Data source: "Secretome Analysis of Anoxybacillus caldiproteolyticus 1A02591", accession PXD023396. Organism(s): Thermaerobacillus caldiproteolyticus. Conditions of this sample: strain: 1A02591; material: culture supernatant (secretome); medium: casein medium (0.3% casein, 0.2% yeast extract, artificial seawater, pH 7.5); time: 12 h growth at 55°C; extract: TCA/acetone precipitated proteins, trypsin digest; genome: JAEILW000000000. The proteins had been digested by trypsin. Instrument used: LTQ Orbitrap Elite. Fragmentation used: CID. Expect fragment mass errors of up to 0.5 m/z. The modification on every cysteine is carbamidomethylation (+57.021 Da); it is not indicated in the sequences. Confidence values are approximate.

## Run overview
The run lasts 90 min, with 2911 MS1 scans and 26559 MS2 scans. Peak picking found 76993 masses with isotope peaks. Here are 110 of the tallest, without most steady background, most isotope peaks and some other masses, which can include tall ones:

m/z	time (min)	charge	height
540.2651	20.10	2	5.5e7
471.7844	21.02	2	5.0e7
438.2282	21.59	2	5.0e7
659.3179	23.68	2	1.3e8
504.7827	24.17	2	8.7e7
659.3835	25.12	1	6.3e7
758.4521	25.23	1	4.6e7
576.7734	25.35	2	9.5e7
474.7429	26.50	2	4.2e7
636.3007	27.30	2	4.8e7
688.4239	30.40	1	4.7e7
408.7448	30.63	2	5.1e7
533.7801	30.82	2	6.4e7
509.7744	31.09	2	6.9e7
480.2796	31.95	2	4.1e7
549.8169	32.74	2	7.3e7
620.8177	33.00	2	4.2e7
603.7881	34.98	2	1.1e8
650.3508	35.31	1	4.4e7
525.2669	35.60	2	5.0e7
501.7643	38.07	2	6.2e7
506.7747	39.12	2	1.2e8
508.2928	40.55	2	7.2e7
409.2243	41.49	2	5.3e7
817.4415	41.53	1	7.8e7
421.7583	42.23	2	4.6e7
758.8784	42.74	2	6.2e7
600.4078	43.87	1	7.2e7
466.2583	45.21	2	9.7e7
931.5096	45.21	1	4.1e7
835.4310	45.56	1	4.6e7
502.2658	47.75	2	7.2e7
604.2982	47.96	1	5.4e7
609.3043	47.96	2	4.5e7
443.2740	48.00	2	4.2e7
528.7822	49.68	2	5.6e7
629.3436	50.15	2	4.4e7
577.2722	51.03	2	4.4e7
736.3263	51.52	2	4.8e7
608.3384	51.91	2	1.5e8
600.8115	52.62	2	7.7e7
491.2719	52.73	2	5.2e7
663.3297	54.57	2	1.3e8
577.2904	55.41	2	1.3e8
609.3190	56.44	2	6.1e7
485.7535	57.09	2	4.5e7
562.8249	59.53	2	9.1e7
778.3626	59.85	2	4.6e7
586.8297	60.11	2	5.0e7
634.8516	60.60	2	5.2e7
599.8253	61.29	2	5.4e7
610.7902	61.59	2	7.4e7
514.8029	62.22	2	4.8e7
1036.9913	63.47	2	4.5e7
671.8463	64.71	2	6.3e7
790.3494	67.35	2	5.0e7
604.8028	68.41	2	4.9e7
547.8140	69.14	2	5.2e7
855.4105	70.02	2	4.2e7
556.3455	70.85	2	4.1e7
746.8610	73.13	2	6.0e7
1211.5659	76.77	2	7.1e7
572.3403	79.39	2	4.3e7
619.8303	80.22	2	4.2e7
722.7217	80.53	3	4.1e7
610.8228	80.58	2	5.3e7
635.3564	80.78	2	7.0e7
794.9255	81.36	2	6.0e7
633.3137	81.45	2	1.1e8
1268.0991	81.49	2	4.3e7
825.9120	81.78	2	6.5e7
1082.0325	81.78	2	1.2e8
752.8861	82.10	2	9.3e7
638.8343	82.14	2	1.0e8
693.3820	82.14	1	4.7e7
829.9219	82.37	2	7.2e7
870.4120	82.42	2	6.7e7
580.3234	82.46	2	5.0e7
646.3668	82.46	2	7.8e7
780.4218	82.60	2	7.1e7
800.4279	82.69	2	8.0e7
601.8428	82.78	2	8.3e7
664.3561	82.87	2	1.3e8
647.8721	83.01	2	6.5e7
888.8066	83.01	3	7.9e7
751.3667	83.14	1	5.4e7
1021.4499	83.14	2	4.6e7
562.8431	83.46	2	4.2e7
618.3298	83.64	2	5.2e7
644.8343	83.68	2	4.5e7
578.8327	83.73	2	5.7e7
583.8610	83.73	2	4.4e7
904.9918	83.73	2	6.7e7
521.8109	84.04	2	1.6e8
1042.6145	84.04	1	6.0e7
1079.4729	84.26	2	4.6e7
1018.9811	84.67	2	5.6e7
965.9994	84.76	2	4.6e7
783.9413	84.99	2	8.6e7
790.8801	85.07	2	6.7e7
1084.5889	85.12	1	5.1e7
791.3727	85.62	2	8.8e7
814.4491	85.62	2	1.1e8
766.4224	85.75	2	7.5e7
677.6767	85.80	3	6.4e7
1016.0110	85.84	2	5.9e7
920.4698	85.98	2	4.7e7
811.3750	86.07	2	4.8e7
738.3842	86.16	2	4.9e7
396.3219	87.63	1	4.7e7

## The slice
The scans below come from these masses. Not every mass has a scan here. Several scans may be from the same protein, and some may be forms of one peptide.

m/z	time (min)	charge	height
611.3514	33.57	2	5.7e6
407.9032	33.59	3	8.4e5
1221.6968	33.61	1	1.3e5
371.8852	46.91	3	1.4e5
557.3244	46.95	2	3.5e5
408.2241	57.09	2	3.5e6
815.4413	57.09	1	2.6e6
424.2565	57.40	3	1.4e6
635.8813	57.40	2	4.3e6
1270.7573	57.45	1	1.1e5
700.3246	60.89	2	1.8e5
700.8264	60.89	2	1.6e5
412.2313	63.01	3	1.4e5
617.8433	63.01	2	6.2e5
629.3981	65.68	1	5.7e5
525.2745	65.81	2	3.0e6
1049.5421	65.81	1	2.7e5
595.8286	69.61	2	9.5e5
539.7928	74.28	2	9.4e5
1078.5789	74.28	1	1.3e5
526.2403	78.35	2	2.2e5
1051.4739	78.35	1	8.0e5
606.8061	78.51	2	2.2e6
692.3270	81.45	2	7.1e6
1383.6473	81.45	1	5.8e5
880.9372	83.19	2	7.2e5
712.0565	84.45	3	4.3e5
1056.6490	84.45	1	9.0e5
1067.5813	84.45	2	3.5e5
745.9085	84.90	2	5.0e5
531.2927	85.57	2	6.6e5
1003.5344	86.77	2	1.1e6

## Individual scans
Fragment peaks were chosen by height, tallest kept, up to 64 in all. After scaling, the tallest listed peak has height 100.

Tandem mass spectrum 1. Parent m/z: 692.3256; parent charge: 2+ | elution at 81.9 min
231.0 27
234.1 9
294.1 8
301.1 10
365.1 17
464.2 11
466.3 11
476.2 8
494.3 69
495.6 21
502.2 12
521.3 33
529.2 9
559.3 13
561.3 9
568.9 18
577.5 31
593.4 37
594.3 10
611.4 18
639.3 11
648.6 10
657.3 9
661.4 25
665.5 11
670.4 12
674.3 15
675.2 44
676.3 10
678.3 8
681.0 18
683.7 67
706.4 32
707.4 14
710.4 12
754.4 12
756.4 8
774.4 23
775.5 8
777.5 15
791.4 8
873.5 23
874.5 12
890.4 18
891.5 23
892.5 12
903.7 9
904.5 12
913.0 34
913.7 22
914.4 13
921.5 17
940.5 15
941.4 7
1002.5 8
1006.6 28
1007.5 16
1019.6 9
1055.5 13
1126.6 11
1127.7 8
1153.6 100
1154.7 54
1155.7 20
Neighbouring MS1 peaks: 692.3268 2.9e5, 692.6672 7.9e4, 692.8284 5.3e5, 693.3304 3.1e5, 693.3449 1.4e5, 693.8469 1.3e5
Leading candidate: TEFDNALVEMSK
Assignment confidence: 0.99
Source protein: Methionine--tRNA ligase (metG, A0A7V9Z9S7, Thermaerobacillus caldiproteolyticus)
Assignments: y2 = 234.1 | y3 = 365.1 | y4 = 494.3 | y5 = 593.4 | y6 = 706.4 | y7 = 777.5 | y8 = 891.5 | y9 = 1006.6 | y10 = 1153.6 | y10(2+) = 577.5 | b2 = 231.0 | b6 = 678.3 | b7 = 791.4 | b8 = 890.4 | b9 = 1019.6 | b7-NH3 = 774.4 | b9-NH3 = 1002.5 | y4-H2O or b4-NH3 = 476.2 | b8-NH3 or y8-H2O = 873.5 | precursor-H2O(2+) = 683.7 | y5 iso1 = 594.3 | y6 iso1 = 707.4 | b7-NH3 iso1 = 775.5 | y8 iso1 = 892.5 | y9 iso1 = 1007.5 | y10 iso1 = 1154.7

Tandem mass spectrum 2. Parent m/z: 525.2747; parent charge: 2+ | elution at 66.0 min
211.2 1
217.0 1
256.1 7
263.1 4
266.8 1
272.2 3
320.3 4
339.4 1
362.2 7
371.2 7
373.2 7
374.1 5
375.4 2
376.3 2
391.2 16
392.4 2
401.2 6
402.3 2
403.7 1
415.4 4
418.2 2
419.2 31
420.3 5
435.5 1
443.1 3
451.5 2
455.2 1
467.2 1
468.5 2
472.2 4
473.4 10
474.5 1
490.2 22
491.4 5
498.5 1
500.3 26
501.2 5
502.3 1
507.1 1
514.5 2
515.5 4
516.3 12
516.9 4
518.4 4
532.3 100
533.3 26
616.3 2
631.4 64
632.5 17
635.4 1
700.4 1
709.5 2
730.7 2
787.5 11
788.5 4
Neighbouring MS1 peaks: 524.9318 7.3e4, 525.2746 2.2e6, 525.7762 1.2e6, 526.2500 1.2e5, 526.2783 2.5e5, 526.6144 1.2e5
Leading candidate: FDGVVPPYR
Assignment confidence: 0.99
Source protein: Methionine--tRNA ligase (metG, A0A7V9Z9S7, Thermaerobacillus caldiproteolyticus)
Assignments: y4 = 532.3 | y5 = 631.4 | y7 = 787.5 | b2 = 263.1 | b4 = 419.2 | b5 = 518.4 | b4-H2O = 401.2 | b5-H2O = 500.3 | a4 = 391.2 | a5 = 490.2 | precursor-H2O(2+) = 516.3 | b4-H2O iso1 = 402.3 | b4 iso1 = 420.3 | b5-H2O iso1 = 501.2 | y4 iso1 = 533.3 | y5 iso1 = 632.5 | y7 iso1 = 788.5

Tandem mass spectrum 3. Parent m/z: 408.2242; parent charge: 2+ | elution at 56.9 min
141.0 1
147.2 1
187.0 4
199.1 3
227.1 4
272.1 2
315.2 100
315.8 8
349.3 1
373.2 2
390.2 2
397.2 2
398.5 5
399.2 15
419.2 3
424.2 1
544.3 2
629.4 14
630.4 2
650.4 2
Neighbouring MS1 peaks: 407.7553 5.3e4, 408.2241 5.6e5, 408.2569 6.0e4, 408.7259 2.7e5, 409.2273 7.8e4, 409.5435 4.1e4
Leading candidate: GEPLFPR
Assignment confidence: 0.90
Source protein: Methionine--tRNA ligase (metG, A0A7V9Z9S7, Thermaerobacillus caldiproteolyticus)
Assignments: y2 = 272.1 | y3 = 419.2 | y5 = 629.4 | y5(2+) = 315.2 | b2 = 187.0 | b4 = 397.2 | b5 = 544.3 | precursor-H2O(2+) = 399.2 | y5 iso1 = 630.4

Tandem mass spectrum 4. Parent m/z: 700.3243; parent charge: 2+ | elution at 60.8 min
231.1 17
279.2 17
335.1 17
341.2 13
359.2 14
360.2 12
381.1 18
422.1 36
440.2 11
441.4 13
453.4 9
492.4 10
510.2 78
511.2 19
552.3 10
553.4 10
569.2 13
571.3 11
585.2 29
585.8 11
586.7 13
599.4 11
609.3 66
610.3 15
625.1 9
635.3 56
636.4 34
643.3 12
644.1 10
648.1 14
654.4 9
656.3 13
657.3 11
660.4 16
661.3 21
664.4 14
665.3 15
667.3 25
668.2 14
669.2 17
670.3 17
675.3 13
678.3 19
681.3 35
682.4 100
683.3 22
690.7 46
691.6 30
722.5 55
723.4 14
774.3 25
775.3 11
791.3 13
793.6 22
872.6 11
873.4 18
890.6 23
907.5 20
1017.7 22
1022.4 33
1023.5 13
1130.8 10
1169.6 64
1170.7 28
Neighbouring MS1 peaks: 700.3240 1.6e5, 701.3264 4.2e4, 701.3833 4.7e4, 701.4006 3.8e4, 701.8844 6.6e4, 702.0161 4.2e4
Against scan 1, the neutral mass is about 16.00 Da heavier. Shared peaks include that scan's b2, b6 and b7. Moved by the same mass: scan 1's y3 to 381.1, y4 to 510.2, y5 to 609.3, y6 to 722.5, y7 to 793.6.
Leading candidate: TEFDNALVEM(ox)SK
Assignment confidence: 0.99
Source protein: Methionine--tRNA ligase (metG, A0A7V9Z9S7, Thermaerobacillus caldiproteolyticus)
Assignments: y3 = 381.1 | y4 = 510.2 | y5 = 609.3 | y6 = 722.5 | y7 = 793.6 | y8 = 907.5 | y9 = 1022.4 | y10 = 1169.6 | b2 = 231.1 | b6 = 678.3 | b7 = 791.3 | b6-H2O = 660.4 | b6-NH3 = 661.3 | b7-NH3 = 774.3 | b8-NH3 = 873.4 | y4 iso1 = 511.2 | y5 iso1 = 610.3 | y6 iso1 = 723.4 | b7-NH3 iso1 = 775.3 | y9 iso1 = 1023.5 | y10 iso1 = 1170.7

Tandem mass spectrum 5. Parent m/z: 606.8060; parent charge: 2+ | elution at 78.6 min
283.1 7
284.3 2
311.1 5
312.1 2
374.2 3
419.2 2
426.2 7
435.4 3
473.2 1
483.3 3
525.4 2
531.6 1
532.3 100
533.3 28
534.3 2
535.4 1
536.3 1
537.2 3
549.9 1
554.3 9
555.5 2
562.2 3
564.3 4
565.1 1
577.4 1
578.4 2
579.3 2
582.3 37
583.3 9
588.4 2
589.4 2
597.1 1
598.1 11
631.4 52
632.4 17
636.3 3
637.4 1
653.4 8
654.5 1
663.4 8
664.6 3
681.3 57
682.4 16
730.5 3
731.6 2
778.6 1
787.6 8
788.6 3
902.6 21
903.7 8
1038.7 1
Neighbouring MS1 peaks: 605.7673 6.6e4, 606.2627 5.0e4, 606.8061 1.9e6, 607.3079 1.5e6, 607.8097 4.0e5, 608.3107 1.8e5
Relative to scan 2, the neutral mass is about 163.06 Da heavier. Shared peaks include that scan's y4, y5 and y7. Moved by the same mass: scan 2's b2 to 426.2 (b3 here), b4 to 582.3 (b5 here), b5 to 681.3 (b6 here).
Leading candidate: YFDGVVPPYR
Assignment confidence: 0.99
Source protein: Methionine--tRNA ligase (metG, A0A7V9Z9S7, Thermaerobacillus caldiproteolyticus)
Assignments: y3 = 435.4 | y4 = 532.3 | y5 = 631.4 | y6 = 730.5 | y7 = 787.6 | y8 = 902.6 | b2 = 311.1 | b3 = 426.2 | b4 = 483.3 | b5 = 582.3 | b6 = 681.3 | b5-H2O = 564.3 | b6-H2O = 663.4 | a2 = 283.1 | a5 = 554.3 | a6 = 653.4 | precursor-H2O(2+) = 598.1 | y4 iso1 = 533.3 | b5-H2O iso1 = 565.1 | b5 iso1 = 583.3 | y5 iso1 = 632.4 | b6-H2O iso1 = 664.6 | b6 iso1 = 682.4 | y7 iso1 = 788.6 | y8 iso1 = 903.7

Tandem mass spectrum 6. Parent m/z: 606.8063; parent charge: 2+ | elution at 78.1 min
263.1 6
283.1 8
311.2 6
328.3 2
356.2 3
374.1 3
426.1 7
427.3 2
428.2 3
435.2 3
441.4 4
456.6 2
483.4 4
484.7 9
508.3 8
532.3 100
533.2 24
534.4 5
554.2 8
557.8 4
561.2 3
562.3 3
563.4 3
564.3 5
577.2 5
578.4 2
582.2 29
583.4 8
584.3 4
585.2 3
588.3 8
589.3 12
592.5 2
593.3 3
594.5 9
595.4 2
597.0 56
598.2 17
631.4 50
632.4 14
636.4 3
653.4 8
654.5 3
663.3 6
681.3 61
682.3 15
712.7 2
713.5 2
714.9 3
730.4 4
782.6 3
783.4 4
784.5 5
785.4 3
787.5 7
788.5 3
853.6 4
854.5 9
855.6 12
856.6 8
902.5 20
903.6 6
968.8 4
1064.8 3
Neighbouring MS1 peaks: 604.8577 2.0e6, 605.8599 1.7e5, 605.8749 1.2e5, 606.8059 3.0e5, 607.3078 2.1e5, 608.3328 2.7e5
Same precursor as scan 5. The peaks in common include that scan's b5, b6, y3, y4, y5, y6, y7 and y8.
Leading candidate: YFDGVVPPYR
Assignment confidence: 0.99
Source protein: Methionine--tRNA ligase (metG, A0A7V9Z9S7, Thermaerobacillus caldiproteolyticus)
Assignments: y3 = 435.2 | y4 = 532.3 | y5 = 631.4 | y6 = 730.4 | y7 = 787.5 | y8 = 902.5 | b2 = 311.2 | b3 = 426.1 | b5 = 582.2 | b6 = 681.3 | b5-H2O = 564.3 | b6-H2O = 663.3 | a2 = 283.1 | a6 = 653.4 | b3 iso1 = 427.3 | y4 iso1 = 533.2 | b5 iso1 = 583.4 | y5 iso1 = 632.4 | b6 iso1 = 682.3 | y7 iso1 = 788.5 | y8 iso1 = 903.6

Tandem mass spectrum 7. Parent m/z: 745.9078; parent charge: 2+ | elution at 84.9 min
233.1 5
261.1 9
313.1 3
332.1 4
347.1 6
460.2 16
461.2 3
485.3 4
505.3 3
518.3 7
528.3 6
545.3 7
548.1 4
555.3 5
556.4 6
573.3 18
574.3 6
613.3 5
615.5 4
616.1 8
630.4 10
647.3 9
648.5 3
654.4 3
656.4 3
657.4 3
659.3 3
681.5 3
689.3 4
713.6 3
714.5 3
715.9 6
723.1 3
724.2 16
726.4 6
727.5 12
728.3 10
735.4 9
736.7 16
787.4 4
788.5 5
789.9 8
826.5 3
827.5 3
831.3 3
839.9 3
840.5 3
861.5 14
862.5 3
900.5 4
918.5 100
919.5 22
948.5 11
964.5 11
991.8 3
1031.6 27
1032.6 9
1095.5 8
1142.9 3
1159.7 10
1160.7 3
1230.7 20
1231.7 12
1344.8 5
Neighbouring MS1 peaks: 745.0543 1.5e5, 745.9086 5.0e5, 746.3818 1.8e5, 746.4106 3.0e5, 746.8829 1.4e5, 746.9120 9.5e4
Leading candidate: IFAQLGITEEELK
Assignment confidence: 0.99
Source protein: Methionine--tRNA ligase (metG, A0A7V9Z9S7, Thermaerobacillus caldiproteolyticus)
Assignments: y4 = 518.3 | y5 = 647.3 | y7 = 861.5 | y8 = 918.5 | y9 = 1031.6 | y10 = 1159.7 | y11 = 1230.7 | b2 = 261.1 | b3 = 332.1 | b4 = 460.2 | b5 = 573.3 | b6 = 630.4 | b12 = 1344.8 | y8-H2O = 900.5 | b5-H2O = 555.3 | b5-NH3 = 556.4 | b6-NH3 = 613.3 | b7-NH3 = 726.4 | b8-H2O = 826.5 | a2 = 233.1 | a5 = 545.3 | precursor-H2O(2+) = 736.7 | b4 iso1 = 461.2 | b5 iso1 = 574.3 | y5 iso1 = 648.5 | y7 iso1 = 862.5 | y8 iso1 = 919.5 | y9 iso1 = 1032.6 | y10 iso1 = 1160.7

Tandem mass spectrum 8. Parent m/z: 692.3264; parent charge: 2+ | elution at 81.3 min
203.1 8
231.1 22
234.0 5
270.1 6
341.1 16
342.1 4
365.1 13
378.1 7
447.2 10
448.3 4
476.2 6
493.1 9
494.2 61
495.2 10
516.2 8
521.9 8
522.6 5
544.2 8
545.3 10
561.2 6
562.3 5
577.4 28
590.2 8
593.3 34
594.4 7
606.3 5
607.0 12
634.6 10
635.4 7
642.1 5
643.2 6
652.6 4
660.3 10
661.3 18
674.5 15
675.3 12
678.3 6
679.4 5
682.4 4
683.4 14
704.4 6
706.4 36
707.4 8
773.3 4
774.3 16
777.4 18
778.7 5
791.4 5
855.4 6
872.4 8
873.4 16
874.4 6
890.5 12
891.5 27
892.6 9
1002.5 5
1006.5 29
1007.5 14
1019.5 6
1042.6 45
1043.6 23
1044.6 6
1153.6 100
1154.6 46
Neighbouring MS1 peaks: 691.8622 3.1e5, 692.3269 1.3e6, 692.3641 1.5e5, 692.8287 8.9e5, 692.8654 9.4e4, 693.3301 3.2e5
Same precursor as scan 1. Shared peaks include that scan's y4, y5, y6, y7, y8, y9, y10 and y10(2+).
Leading candidate: TEFDNALVEMSK
Assignment confidence: 0.99
Source protein: Methionine--tRNA ligase (metG, A0A7V9Z9S7, Thermaerobacillus caldiproteolyticus)
Assignments: y2 = 234.0 | y3 = 365.1 | y4 = 494.2 | y5 = 593.3 | y6 = 706.4 | y7 = 777.4 | y8 = 891.5 | y9 = 1006.5 | y10 = 1153.6 | y10(2+) = 577.4 | b2 = 231.1 | b3 = 378.1 | b4 = 493.1 | b6 = 678.3 | b7 = 791.4 | b8 = 890.5 | b9 = 1019.5 | y4-H2O = 476.2 | b5-NH3 = 590.2 | b6-H2O = 660.3 | b6-NH3 = 661.3 | b7-H2O = 773.3 | b7-NH3 = 774.3 | b8-H2O = 872.4 | b9-NH3 = 1002.5 | a2 = 203.1 | b8-NH3 or y8-H2O = 873.4 | precursor-H2O(2+) = 683.4 | y4 iso1 = 495.2 | y5 iso1 = 594.4 | y6 iso1 = 707.4 | y8 iso1 = 892.6 | y9 iso1 = 1007.5 | y10 iso1 = 1154.6

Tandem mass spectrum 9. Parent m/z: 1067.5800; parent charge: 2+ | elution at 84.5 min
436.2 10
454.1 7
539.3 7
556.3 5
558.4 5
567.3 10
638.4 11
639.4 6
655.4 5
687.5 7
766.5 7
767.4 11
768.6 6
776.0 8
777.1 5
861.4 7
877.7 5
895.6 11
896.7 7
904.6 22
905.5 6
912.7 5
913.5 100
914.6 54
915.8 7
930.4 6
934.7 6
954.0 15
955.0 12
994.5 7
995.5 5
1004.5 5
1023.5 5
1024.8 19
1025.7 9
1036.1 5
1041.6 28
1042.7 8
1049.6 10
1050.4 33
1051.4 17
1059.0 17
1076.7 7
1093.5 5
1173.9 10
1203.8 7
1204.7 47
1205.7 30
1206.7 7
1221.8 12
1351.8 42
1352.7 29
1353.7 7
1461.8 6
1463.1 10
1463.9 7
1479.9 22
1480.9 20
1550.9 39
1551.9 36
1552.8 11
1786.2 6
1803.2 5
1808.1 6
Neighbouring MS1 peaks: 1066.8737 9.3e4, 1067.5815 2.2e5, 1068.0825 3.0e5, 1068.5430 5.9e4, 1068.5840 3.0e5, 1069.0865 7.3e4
Leading candidate: QVVSGIAQFYQPEELIGKK
Assignment confidence: 0.99
Source protein: Methionine--tRNA ligase (metG, A0A7V9Z9S7, Thermaerobacillus caldiproteolyticus)
Assignments: y5 = 558.4 | y6 = 687.5 | y8 = 913.5 | y9 = 1041.6 | y10 = 1204.7 | y11 = 1351.8 | y12 = 1479.9 | y13 = 1550.9 | y13(2+) = 776.0 | y16 = 1808.1 | y16(2+) = 904.6 | y17(2+) = 954.0 | b7 = 655.4 | b9 = 930.4 | b10 = 1093.5 | b11 = 1221.8 | b16 = 1803.2 | y8-H2O = 895.6 | y9-H2O = 1023.5 | y12-H2O = 1461.8 | b6-NH3 = 567.3 | b7-NH3 = 638.4 | b8-NH3 = 766.5 | b10-NH3 = 1076.7 | a6 = 556.3 | precursor-H2O(2+) = 1059.0 | b7-NH3 iso1 = 639.4 | y8 iso1 = 914.6 | y9 iso1 = 1042.7 | y10 iso1 = 1205.7 | y11 iso1 = 1352.7 | y12 iso1 = 1480.9 | y13 iso1 = 1551.9

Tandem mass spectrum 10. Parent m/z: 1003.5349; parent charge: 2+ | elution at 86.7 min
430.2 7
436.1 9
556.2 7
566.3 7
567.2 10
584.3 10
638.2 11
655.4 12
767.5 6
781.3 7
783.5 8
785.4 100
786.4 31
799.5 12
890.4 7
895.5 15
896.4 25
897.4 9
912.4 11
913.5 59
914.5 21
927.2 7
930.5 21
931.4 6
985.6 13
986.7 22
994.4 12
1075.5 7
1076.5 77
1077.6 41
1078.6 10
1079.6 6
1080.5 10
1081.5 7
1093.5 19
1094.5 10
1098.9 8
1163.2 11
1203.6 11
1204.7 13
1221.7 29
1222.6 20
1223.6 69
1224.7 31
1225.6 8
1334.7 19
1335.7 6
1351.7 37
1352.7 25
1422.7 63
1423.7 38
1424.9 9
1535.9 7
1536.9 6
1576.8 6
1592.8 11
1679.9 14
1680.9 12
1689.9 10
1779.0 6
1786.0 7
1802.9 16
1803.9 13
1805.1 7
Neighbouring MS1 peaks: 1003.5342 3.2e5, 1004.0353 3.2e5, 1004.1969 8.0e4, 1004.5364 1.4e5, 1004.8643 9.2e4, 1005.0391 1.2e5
Against scan 9, this peptide measures about 128.09 Da lighter. The peaks in common include scan 9's b7, b9, b10, b11 and b16. Moved by the same mass: scan 9's y5 to 430.2 (y4 here), y8 to 785.4 (y7 here), y9 to 913.5 (y8 here), y10 to 1076.5 (y9 here), y11 to 1223.6 (y10 here).
Leading candidate: QVVSGIAQFYQPEELIGK
Assignment confidence: 0.99
Source protein: Methionine--tRNA ligase (metG, A0A7V9Z9S7, Thermaerobacillus caldiproteolyticus)
Assignments: y4 = 430.2 | y7 = 785.4 | y8 = 913.5 | y9 = 1076.5 | y10 = 1223.6 | y11 = 1351.7 | y12 = 1422.7 | y13 = 1535.9 | y14 = 1592.8 | y15 = 1679.9 | y16 = 1779.0 | b6 = 584.3 | b7 = 655.4 | b8 = 783.5 | b9 = 930.5 | b10 = 1093.5 | b11 = 1221.7 | b14 = 1576.8 | b15 = 1689.9 | b16 = 1802.9 | y7-H2O = 767.5 | y8-H2O = 895.5 | y8-NH3 = 896.4 | y11-NH3 = 1334.7 | b6-H2O = 566.3 | b6-NH3 = 567.2 | b7-NH3 = 638.2 | b10-H2O = 1075.5 | b11-H2O = 1203.6 | b11-NH3 = 1204.7 | b16-NH3 = 1786.0 | a6 = 556.2 | precursor-H2O(2+) = 994.4 | y7 iso1 = 786.4 | y8-NH3 iso1 = 897.4 | y8 iso1 = 914.5 | b9 iso1 = 931.4 | y9 iso1 = 1077.6 | b10 iso1 = 1094.5 | b11 iso1 = 1222.6 | y10 iso1 = 1224.7 | y11-NH3 iso1 = 1335.7 | y11 iso1 = 1352.7 | y12 iso1 = 1423.7 | y13 iso1 = 1536.9 | y15 iso1 = 1680.9 | b16 iso1 = 1803.9

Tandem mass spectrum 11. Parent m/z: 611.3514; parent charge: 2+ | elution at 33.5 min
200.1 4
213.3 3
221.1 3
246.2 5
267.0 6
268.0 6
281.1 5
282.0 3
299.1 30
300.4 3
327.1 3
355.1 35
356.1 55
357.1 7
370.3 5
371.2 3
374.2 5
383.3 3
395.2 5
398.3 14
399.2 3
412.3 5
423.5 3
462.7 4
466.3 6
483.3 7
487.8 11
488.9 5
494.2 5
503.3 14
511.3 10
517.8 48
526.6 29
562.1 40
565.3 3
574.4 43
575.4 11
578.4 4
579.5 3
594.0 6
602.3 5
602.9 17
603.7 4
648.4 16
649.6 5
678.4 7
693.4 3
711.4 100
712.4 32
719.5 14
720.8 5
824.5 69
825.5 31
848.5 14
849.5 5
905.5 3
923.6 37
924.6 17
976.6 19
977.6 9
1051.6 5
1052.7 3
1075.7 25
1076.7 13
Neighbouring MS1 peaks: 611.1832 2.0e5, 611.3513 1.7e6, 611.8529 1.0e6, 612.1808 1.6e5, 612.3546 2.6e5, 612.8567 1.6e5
Leading candidate: VAQVLHAEQVK
Assignment confidence: 0.99
Source protein: Methionine--tRNA ligase (metG, A0A7V9Z9S7, Thermaerobacillus caldiproteolyticus)
Assignments: y2 = 246.2 | y3 = 374.2 | y4 = 503.3 | y5 = 574.4 | y6 = 711.4 | y6(2+) = 356.1 | y7 = 824.5 | y8 = 923.6 | y9 = 1051.6 | y9(2+) = 526.6 | y10(2+) = 562.1 | b3 = 299.1 | b4 = 398.3 | b5 = 511.3 | b6 = 648.4 | b7 = 719.5 | b8 = 848.5 | b9 = 976.6 | b10 = 1075.7 | y6-H2O = 693.4 | y8-H2O = 905.5 | b5-NH3 = 494.2 | a4 = 370.3 | a5 = 483.3 | b4 iso1 = 399.2 | y5 iso1 = 575.4 | b6 iso1 = 649.6 | y6 iso1 = 712.4 | y7 iso1 = 825.5 | b8 iso1 = 849.5 | y8 iso1 = 924.6 | b9 iso1 = 977.6 | y9 iso1 = 1052.7 | b10 iso1 = 1076.7

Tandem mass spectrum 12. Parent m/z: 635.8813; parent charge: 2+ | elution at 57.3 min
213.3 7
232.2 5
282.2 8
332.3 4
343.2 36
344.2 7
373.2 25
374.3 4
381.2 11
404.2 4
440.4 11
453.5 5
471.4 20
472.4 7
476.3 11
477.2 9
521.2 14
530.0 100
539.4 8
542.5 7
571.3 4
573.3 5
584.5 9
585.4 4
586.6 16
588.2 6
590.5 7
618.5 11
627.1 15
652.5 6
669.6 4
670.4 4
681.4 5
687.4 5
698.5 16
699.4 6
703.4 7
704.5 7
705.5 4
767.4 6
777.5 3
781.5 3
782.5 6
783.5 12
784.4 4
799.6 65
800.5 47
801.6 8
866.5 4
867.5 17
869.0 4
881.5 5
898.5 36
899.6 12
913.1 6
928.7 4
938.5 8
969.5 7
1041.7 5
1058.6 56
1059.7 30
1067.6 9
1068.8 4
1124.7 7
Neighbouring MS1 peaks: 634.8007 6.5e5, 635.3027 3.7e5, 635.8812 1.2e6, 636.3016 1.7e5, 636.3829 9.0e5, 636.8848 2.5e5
Leading candidate: VICVTNLKPVK
Assignment confidence: 0.99
Source protein: Methionine--tRNA ligase (metG, A0A7V9Z9S7, Thermaerobacillus caldiproteolyticus)
Assignments: y3 = 343.2 | y4 = 471.4 | y5 = 584.5 | y6 = 698.5 | y7 = 799.6 | y8 = 898.5 | y9 = 1058.6 | y9(2+) = 530.0 | y10(2+) = 586.6 | b2 = 213.3 | b3 = 373.2 | b5 = 573.3 | b6 = 687.4 | b8 = 928.7 | b10 = 1124.7 | y6-NH3 = 681.4 | y7-H2O = 781.5 | y8-NH3 = 881.5 | y9-NH3 = 1041.7 | b7-NH3 = 783.5 | precursor-H2O(2+) = 627.1 | b3 iso1 = 374.3 | y5 iso1 = 585.4 | y6 iso1 = 699.4 | b7-NH3 iso1 = 784.4 | y8 iso1 = 899.6 | y9 iso1 = 1059.7

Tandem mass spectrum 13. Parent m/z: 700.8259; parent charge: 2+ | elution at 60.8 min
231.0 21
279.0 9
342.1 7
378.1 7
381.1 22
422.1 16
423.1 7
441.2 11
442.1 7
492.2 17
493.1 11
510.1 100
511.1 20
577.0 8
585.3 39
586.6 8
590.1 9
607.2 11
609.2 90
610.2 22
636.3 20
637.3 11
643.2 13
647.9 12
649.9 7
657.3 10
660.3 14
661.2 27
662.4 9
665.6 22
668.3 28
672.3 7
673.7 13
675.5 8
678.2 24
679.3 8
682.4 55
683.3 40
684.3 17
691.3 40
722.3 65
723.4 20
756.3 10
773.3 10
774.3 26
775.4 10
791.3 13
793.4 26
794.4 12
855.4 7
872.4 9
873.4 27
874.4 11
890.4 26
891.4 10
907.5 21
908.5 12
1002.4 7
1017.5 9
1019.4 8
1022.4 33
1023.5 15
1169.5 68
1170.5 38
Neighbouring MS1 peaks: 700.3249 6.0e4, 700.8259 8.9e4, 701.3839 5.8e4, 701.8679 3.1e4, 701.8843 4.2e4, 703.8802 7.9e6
Leading candidate: TEFDNALVEM(ox)SK via the M+1 peak
Assignment confidence: 0.99
Source protein: Methionine--tRNA ligase (metG, A0A7V9Z9S7, Thermaerobacillus caldiproteolyticus)
Assignments: y3 = 381.1 | y4 = 510.1 | y5 = 609.2 | y6 = 722.3 | y7 = 793.4 | y8 = 907.5 | y9 = 1022.4 | y10 = 1169.5 | y10(2+) = 585.3 | y11(2+) = 649.9 | b2 = 231.0 | b3 = 378.1 | b5 = 607.2 | b6 = 678.2 | b7 = 791.3 | b8 = 890.4 | b9 = 1019.4 | y4-H2O = 492.2 | b5-NH3 = 590.1 | b6-H2O = 660.3 | b6-NH3 = 661.2 | b7-H2O = 773.3 | b7-NH3 = 774.3 | b8-H2O = 872.4 | b8-NH3 = 873.4 | b9-NH3 = 1002.4 | precursor-H2O(2+) = 691.3 | y4 iso1 = 511.1 | y5 iso1 = 610.2 | b6-NH3 iso1 = 662.4 | b6 iso1 = 679.3 | y6 iso1 = 723.4 | y7 iso1 = 794.4 | b8-NH3 iso1 = 874.4 | b8 iso1 = 891.4 | y8 iso1 = 908.5 | y9 iso1 = 1023.5 | y10 iso1 = 1170.5

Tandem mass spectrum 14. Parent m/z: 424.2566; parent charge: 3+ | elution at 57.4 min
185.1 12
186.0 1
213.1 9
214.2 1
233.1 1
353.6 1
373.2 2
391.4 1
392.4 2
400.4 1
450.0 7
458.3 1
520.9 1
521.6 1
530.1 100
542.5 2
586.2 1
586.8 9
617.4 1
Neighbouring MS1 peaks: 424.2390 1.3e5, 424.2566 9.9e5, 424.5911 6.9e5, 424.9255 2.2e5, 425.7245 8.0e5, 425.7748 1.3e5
The same neutral mass as scan 12, in a different charge state and at about the same time. Shared peaks include scan 12's b2, b3, y9(2+) and y10(2+).
Leading candidate: VICVTNLKPVK
Assignment confidence: 0.90
Source protein: Methionine--tRNA ligase (metG, A0A7V9Z9S7, Thermaerobacillus caldiproteolyticus)
Assignments: y8(2+) = 450.0 | y9(2+) = 530.1 | y10(2+) = 586.8 | b2 = 213.1 | b3 = 373.2 | a2 = 185.1

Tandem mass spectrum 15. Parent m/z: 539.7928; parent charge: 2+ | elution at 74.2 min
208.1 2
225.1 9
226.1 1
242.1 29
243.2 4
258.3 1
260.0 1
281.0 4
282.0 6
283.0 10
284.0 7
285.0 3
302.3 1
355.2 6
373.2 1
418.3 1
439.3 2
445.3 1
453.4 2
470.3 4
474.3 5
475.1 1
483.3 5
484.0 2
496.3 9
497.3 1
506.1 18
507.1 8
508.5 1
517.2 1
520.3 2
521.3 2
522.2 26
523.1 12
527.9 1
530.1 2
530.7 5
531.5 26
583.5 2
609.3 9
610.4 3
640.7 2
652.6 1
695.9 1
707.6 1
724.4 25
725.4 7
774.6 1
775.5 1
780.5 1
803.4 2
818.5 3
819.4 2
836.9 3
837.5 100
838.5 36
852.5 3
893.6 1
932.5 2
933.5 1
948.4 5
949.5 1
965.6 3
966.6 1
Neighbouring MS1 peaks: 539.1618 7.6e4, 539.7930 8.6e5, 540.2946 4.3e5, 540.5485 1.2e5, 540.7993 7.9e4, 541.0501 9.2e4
Leading candidate: LQLDLGYEK
Assignment confidence: 0.99
Source protein: Methionine--tRNA ligase (metG, A0A7V9Z9S7, Thermaerobacillus caldiproteolyticus)
Assignments: y3 = 439.3 | y4 = 496.3 | y5 = 609.3 | y6 = 724.4 | y7 = 837.5 | y8 = 965.6 | y8(2+) = 483.3 | b2 = 242.1 | b3 = 355.2 | b4 = 470.3 | b8 = 932.5 | y8-NH3 = 948.4 | y8-H2O(2+) = 474.3 | b2-NH3 = 225.1 | y4 iso1 = 497.3 | y5 iso1 = 610.4 | y6 iso1 = 725.4 | y7 iso1 = 838.5 | b8 iso1 = 933.5 | y8-NH3 iso1 = 949.5 | y8 iso1 = 966.6

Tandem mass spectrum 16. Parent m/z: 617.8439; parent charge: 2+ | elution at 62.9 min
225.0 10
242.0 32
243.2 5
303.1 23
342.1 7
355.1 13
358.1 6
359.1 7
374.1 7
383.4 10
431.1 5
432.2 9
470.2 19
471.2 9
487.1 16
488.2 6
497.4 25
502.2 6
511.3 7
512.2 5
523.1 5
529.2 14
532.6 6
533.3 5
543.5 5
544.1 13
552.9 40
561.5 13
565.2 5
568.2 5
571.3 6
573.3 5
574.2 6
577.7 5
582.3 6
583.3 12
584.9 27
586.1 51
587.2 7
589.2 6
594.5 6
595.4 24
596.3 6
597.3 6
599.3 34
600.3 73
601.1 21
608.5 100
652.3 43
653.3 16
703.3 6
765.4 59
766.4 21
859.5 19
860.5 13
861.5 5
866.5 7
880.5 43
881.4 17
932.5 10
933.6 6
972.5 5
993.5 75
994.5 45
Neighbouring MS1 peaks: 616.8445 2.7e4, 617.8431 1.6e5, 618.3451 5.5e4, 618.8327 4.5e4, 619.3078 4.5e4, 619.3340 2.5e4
Compared with scan 15, this peptide measures about 156.10 Da heavier. Shared peaks include scan 15's b2, b3, b4 and b8. Shifted by that mass: that scan's y3 to 595.4 (y4 here), y4 to 652.3 (y5 here), y5 to 765.4 (y6 here), y6 to 880.5 (y7 here), y7 to 993.5 (y8 here).
Leading candidate: LQLDLGYEKR
Assignment confidence: 0.99
Source protein: Methionine--tRNA ligase (metG, A0A7V9Z9S7, Thermaerobacillus caldiproteolyticus)
Assignments: y2 = 303.1 | y3 = 432.2 | y4 = 595.4 | y5 = 652.3 | y6 = 765.4 | y6(2+) = 383.4 | y7 = 880.5 | y8 = 993.5 | y8(2+) = 497.4 | y9(2+) = 561.5 | b2 = 242.0 | b3 = 355.1 | b4 = 470.2 | b5 = 583.3 | b8 = 932.5 | b2-NH3 = 225.0 | precursor-H2O(2+) = 608.5 | y4 iso1 = 596.3 | y5 iso1 = 653.3 | y6 iso1 = 766.4 | y7 iso1 = 881.4 | b8 iso1 = 933.6 | y8 iso1 = 994.5

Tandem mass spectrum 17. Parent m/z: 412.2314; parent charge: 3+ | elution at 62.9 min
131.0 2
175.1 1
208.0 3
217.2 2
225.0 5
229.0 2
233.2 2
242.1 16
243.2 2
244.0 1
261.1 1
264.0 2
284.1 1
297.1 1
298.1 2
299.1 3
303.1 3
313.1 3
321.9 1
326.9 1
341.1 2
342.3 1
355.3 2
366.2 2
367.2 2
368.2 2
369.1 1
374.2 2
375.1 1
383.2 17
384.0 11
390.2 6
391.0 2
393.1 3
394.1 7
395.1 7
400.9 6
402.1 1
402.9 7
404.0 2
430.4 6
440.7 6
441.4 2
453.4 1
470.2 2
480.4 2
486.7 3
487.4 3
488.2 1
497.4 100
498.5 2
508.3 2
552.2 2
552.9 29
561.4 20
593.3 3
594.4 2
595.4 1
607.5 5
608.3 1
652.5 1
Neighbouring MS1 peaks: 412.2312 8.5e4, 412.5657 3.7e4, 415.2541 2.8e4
Same neutral mass as scan 16, in a different charge state and at about the same time. Recurring here: that scan's b2, b3, b4, y2, y6(2+), y8(2+) and y9(2+).
Leading candidate: LQLDLGYEKR
Assignment confidence: 0.99
Source protein: Methionine--tRNA ligase (metG, A0A7V9Z9S7, Thermaerobacillus caldiproteolyticus)
Assignments: y2 = 303.1 | y6(2+) = 383.2 | y7(2+) = 440.7 | y8(2+) = 497.4 | y9(2+) = 561.4 | b2 = 242.1 | b3 = 355.3 | b4 = 470.2

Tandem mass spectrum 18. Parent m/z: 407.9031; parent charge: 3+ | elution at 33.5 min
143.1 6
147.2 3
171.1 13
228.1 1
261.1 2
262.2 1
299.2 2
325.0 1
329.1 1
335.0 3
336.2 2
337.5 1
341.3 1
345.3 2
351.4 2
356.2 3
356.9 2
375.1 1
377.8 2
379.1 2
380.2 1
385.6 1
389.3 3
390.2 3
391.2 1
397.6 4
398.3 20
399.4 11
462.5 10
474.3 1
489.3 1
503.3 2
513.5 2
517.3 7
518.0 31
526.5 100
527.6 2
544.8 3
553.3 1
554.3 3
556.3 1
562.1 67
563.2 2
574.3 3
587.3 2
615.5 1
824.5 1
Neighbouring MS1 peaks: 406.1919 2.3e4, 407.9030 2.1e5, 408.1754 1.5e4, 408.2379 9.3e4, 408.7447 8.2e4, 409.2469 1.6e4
The same neutral mass as scan 11, at another charge and at about the same time. Recurring here: scan 11's b3, b4, y5, y9(2+) and y10(2+).
Leading candidate: VAQVLHAEQVK
Assignment confidence: 0.99
Source protein: Methionine--tRNA ligase (metG, A0A7V9Z9S7, Thermaerobacillus caldiproteolyticus)
Assignments: y1 = 147.2 | y5 = 574.3 | y8(2+) = 462.5 | y9(2+) = 526.5 | y10(2+) = 562.1 | b2 = 171.1 | b3 = 299.2 | b4 = 398.3 | y9-H2O(2+) = 517.3 | a2 = 143.1

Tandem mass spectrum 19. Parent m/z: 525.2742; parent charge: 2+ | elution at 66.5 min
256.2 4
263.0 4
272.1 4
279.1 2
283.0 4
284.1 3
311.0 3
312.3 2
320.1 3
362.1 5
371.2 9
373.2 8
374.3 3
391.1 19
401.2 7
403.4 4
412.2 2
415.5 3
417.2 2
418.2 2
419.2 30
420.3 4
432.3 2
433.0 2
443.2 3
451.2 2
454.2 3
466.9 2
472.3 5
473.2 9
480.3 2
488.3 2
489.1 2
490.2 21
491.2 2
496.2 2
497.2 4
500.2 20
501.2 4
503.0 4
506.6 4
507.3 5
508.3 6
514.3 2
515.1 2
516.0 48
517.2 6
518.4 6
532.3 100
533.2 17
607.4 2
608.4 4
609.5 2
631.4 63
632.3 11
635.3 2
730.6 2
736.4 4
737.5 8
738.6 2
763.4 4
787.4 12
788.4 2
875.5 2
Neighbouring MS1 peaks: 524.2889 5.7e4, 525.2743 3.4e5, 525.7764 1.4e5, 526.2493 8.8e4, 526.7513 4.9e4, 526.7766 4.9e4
The same precursor as scan 2. Recurring here: scan 2's b2, b4, y4, y5 and y7.
Leading candidate: FDGVVPPYR
Assignment confidence: 0.99
Source protein: Methionine--tRNA ligase (metG, A0A7V9Z9S7, Thermaerobacillus caldiproteolyticus)
Assignments: y4 = 532.3 | y5 = 631.4 | y7 = 787.4 | b2 = 263.0 | b3 = 320.1 | b4 = 419.2 | y3-NH3 = 418.2 | y4-H2O = 514.3 | b4-H2O = 401.2 | b5-H2O = 500.2 | a4 = 391.1 | a5 = 490.2 | precursor-H2O(2+) = 516.0 | b4 iso1 = 420.3 | b5-H2O iso1 = 501.2 | y4 iso1 = 533.2 | y5 iso1 = 632.3 | y7 iso1 = 788.4

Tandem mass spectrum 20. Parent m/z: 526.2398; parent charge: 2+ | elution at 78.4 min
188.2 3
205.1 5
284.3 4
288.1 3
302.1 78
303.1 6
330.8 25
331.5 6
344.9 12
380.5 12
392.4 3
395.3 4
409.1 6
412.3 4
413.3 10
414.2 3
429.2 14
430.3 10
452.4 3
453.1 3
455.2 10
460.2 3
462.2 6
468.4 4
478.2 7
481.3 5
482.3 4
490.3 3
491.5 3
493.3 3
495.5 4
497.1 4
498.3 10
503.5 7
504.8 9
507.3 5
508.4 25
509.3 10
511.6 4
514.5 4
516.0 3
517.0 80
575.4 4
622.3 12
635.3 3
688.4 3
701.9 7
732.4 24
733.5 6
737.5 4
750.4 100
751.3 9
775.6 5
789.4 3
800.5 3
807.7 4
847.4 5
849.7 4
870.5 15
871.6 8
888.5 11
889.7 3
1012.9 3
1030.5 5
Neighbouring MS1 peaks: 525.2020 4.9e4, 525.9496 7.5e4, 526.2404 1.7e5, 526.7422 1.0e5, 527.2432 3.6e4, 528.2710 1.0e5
Leading candidate: YIDETQPW
Assignment confidence: 0.99
Source protein: Methionine--tRNA ligase (metG, A0A7V9Z9S7, Thermaerobacillus caldiproteolyticus)
Assignments: y1 = 205.1 | y2 = 302.1 | y3 = 430.3 | y7 = 888.5 | b3 = 392.4 | b5 = 622.3 | b6 = 750.4 | b7 = 847.4 | y3-H2O = 412.3 | y3-NH3 = 413.3 | y7-H2O = 870.5 | b6-H2O = 732.4 | a4 = 493.3 | precursor-H2O(2+) = 517.0 | y3-NH3 iso1 = 414.2 | b6 iso1 = 751.3 | y7-H2O iso1 = 871.6 | y7 iso1 = 889.7

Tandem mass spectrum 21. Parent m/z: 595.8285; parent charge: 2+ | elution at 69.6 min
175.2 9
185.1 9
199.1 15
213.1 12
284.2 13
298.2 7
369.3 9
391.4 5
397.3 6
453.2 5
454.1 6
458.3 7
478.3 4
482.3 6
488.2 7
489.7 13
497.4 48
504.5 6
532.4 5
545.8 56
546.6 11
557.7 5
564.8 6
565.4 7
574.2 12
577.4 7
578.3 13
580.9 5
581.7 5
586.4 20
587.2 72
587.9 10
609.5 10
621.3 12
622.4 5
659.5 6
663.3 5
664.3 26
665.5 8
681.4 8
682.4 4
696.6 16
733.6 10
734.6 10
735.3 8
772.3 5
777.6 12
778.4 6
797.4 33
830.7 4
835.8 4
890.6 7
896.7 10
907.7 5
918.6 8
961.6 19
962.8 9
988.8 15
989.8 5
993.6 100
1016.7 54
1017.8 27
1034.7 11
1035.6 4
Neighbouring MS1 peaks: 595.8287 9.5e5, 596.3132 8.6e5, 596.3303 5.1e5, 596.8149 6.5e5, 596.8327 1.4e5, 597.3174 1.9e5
Leading candidate: no confident match

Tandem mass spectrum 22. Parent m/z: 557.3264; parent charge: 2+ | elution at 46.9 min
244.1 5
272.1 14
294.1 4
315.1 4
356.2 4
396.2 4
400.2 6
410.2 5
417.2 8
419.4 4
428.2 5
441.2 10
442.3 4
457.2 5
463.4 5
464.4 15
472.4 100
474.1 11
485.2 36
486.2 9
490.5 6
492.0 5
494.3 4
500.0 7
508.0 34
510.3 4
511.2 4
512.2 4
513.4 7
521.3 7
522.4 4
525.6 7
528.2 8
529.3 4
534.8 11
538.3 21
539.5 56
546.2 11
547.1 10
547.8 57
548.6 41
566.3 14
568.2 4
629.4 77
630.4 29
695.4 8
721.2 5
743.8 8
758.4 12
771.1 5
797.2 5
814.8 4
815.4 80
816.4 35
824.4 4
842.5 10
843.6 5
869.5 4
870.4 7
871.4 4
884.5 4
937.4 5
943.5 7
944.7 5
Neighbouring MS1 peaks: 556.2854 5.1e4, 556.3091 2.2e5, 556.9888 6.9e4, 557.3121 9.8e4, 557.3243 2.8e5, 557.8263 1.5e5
Against scan 3, this peptide measures about 298.20 Da heavier. The peaks in common include that scan's y2, y3 and y5. Shifted by that mass: scan 3's b2 to 485.2 (b5 here), b4 to 695.4 (b7 here), b5 to 842.5 (b8 here).
Leading candidate: VAKGEPLFPR
Assignment confidence: 0.90
Source protein: Methionine--tRNA ligase (metG, A0A7V9Z9S7, Thermaerobacillus caldiproteolyticus)
Assignments: y2 = 272.1 | y3 = 419.4 | y5 = 629.4 | y6 = 758.4 | y7 = 815.4 | y8 = 943.5 | y8(2+) = 472.4 | y9(2+) = 508.0 | b4 = 356.2 | b5 = 485.2 | b7 = 695.4 | b8 = 842.5 | b8-H2O = 824.4 | b5 iso1 = 486.2 | y5 iso1 = 630.4 | y7 iso1 = 816.4 | b8 iso1 = 843.6 | y8 iso1 = 944.7

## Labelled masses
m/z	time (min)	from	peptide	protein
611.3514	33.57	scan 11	VAQVLHAEQVK	metG
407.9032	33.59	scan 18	VAQVLHAEQVK	metG
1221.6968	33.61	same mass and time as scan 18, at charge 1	VAQVLHAEQVK	metG
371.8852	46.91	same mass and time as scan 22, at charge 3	VAKGEPLFPR	metG
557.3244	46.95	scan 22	VAKGEPLFPR	metG
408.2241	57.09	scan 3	GEPLFPR	metG
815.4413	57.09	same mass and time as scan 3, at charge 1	GEPLFPR	metG
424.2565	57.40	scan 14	VICVTNLKPVK	metG
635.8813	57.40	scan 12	VICVTNLKPVK	metG
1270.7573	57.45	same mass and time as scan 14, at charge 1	VICVTNLKPVK	metG
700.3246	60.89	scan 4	TEFDNALVEM(ox)SK	metG
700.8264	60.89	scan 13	TEFDNALVEM(ox)SK via the M+1 peak	metG
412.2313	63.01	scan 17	LQLDLGYEKR	metG
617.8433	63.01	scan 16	LQLDLGYEKR	metG
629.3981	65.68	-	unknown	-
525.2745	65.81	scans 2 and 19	FDGVVPPYR	metG
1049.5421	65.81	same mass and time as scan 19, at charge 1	FDGVVPPYR	metG
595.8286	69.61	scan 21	unknown	-
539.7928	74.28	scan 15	LQLDLGYEK	metG
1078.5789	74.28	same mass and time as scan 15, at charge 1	LQLDLGYEK	metG
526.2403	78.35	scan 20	YIDETQPW	metG
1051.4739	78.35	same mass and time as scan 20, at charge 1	YIDETQPW	metG
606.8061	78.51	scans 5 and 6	YFDGVVPPYR	metG
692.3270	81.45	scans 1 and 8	TEFDNALVEMSK	metG
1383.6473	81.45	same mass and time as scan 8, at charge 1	TEFDNALVEMSK	metG
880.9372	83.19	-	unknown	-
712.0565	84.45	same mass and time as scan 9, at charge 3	QVVSGIAQFYQPEELIGKK	metG
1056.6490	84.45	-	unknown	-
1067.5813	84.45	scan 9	QVVSGIAQFYQPEELIGKK	metG
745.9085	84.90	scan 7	IFAQLGITEEELK	metG
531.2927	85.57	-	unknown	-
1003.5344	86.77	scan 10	QVVSGIAQFYQPEELIGK	metG

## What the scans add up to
- Scans 1, 2, 3, 4, 5, 6, 7, 8, 9, 10, 11, 12, 13, 14, 15, 16, 17, 18, 19, 20 and 22: 13 peptides of Methionine--tRNA ligase (metG, A0A7V9Z9S7, Thermaerobacillus caldiproteolyticus). These scans cover residues 368-377, 381-392, 424-431, 472-484, 501-510, 553-563 and 571-610 of its 645 residues.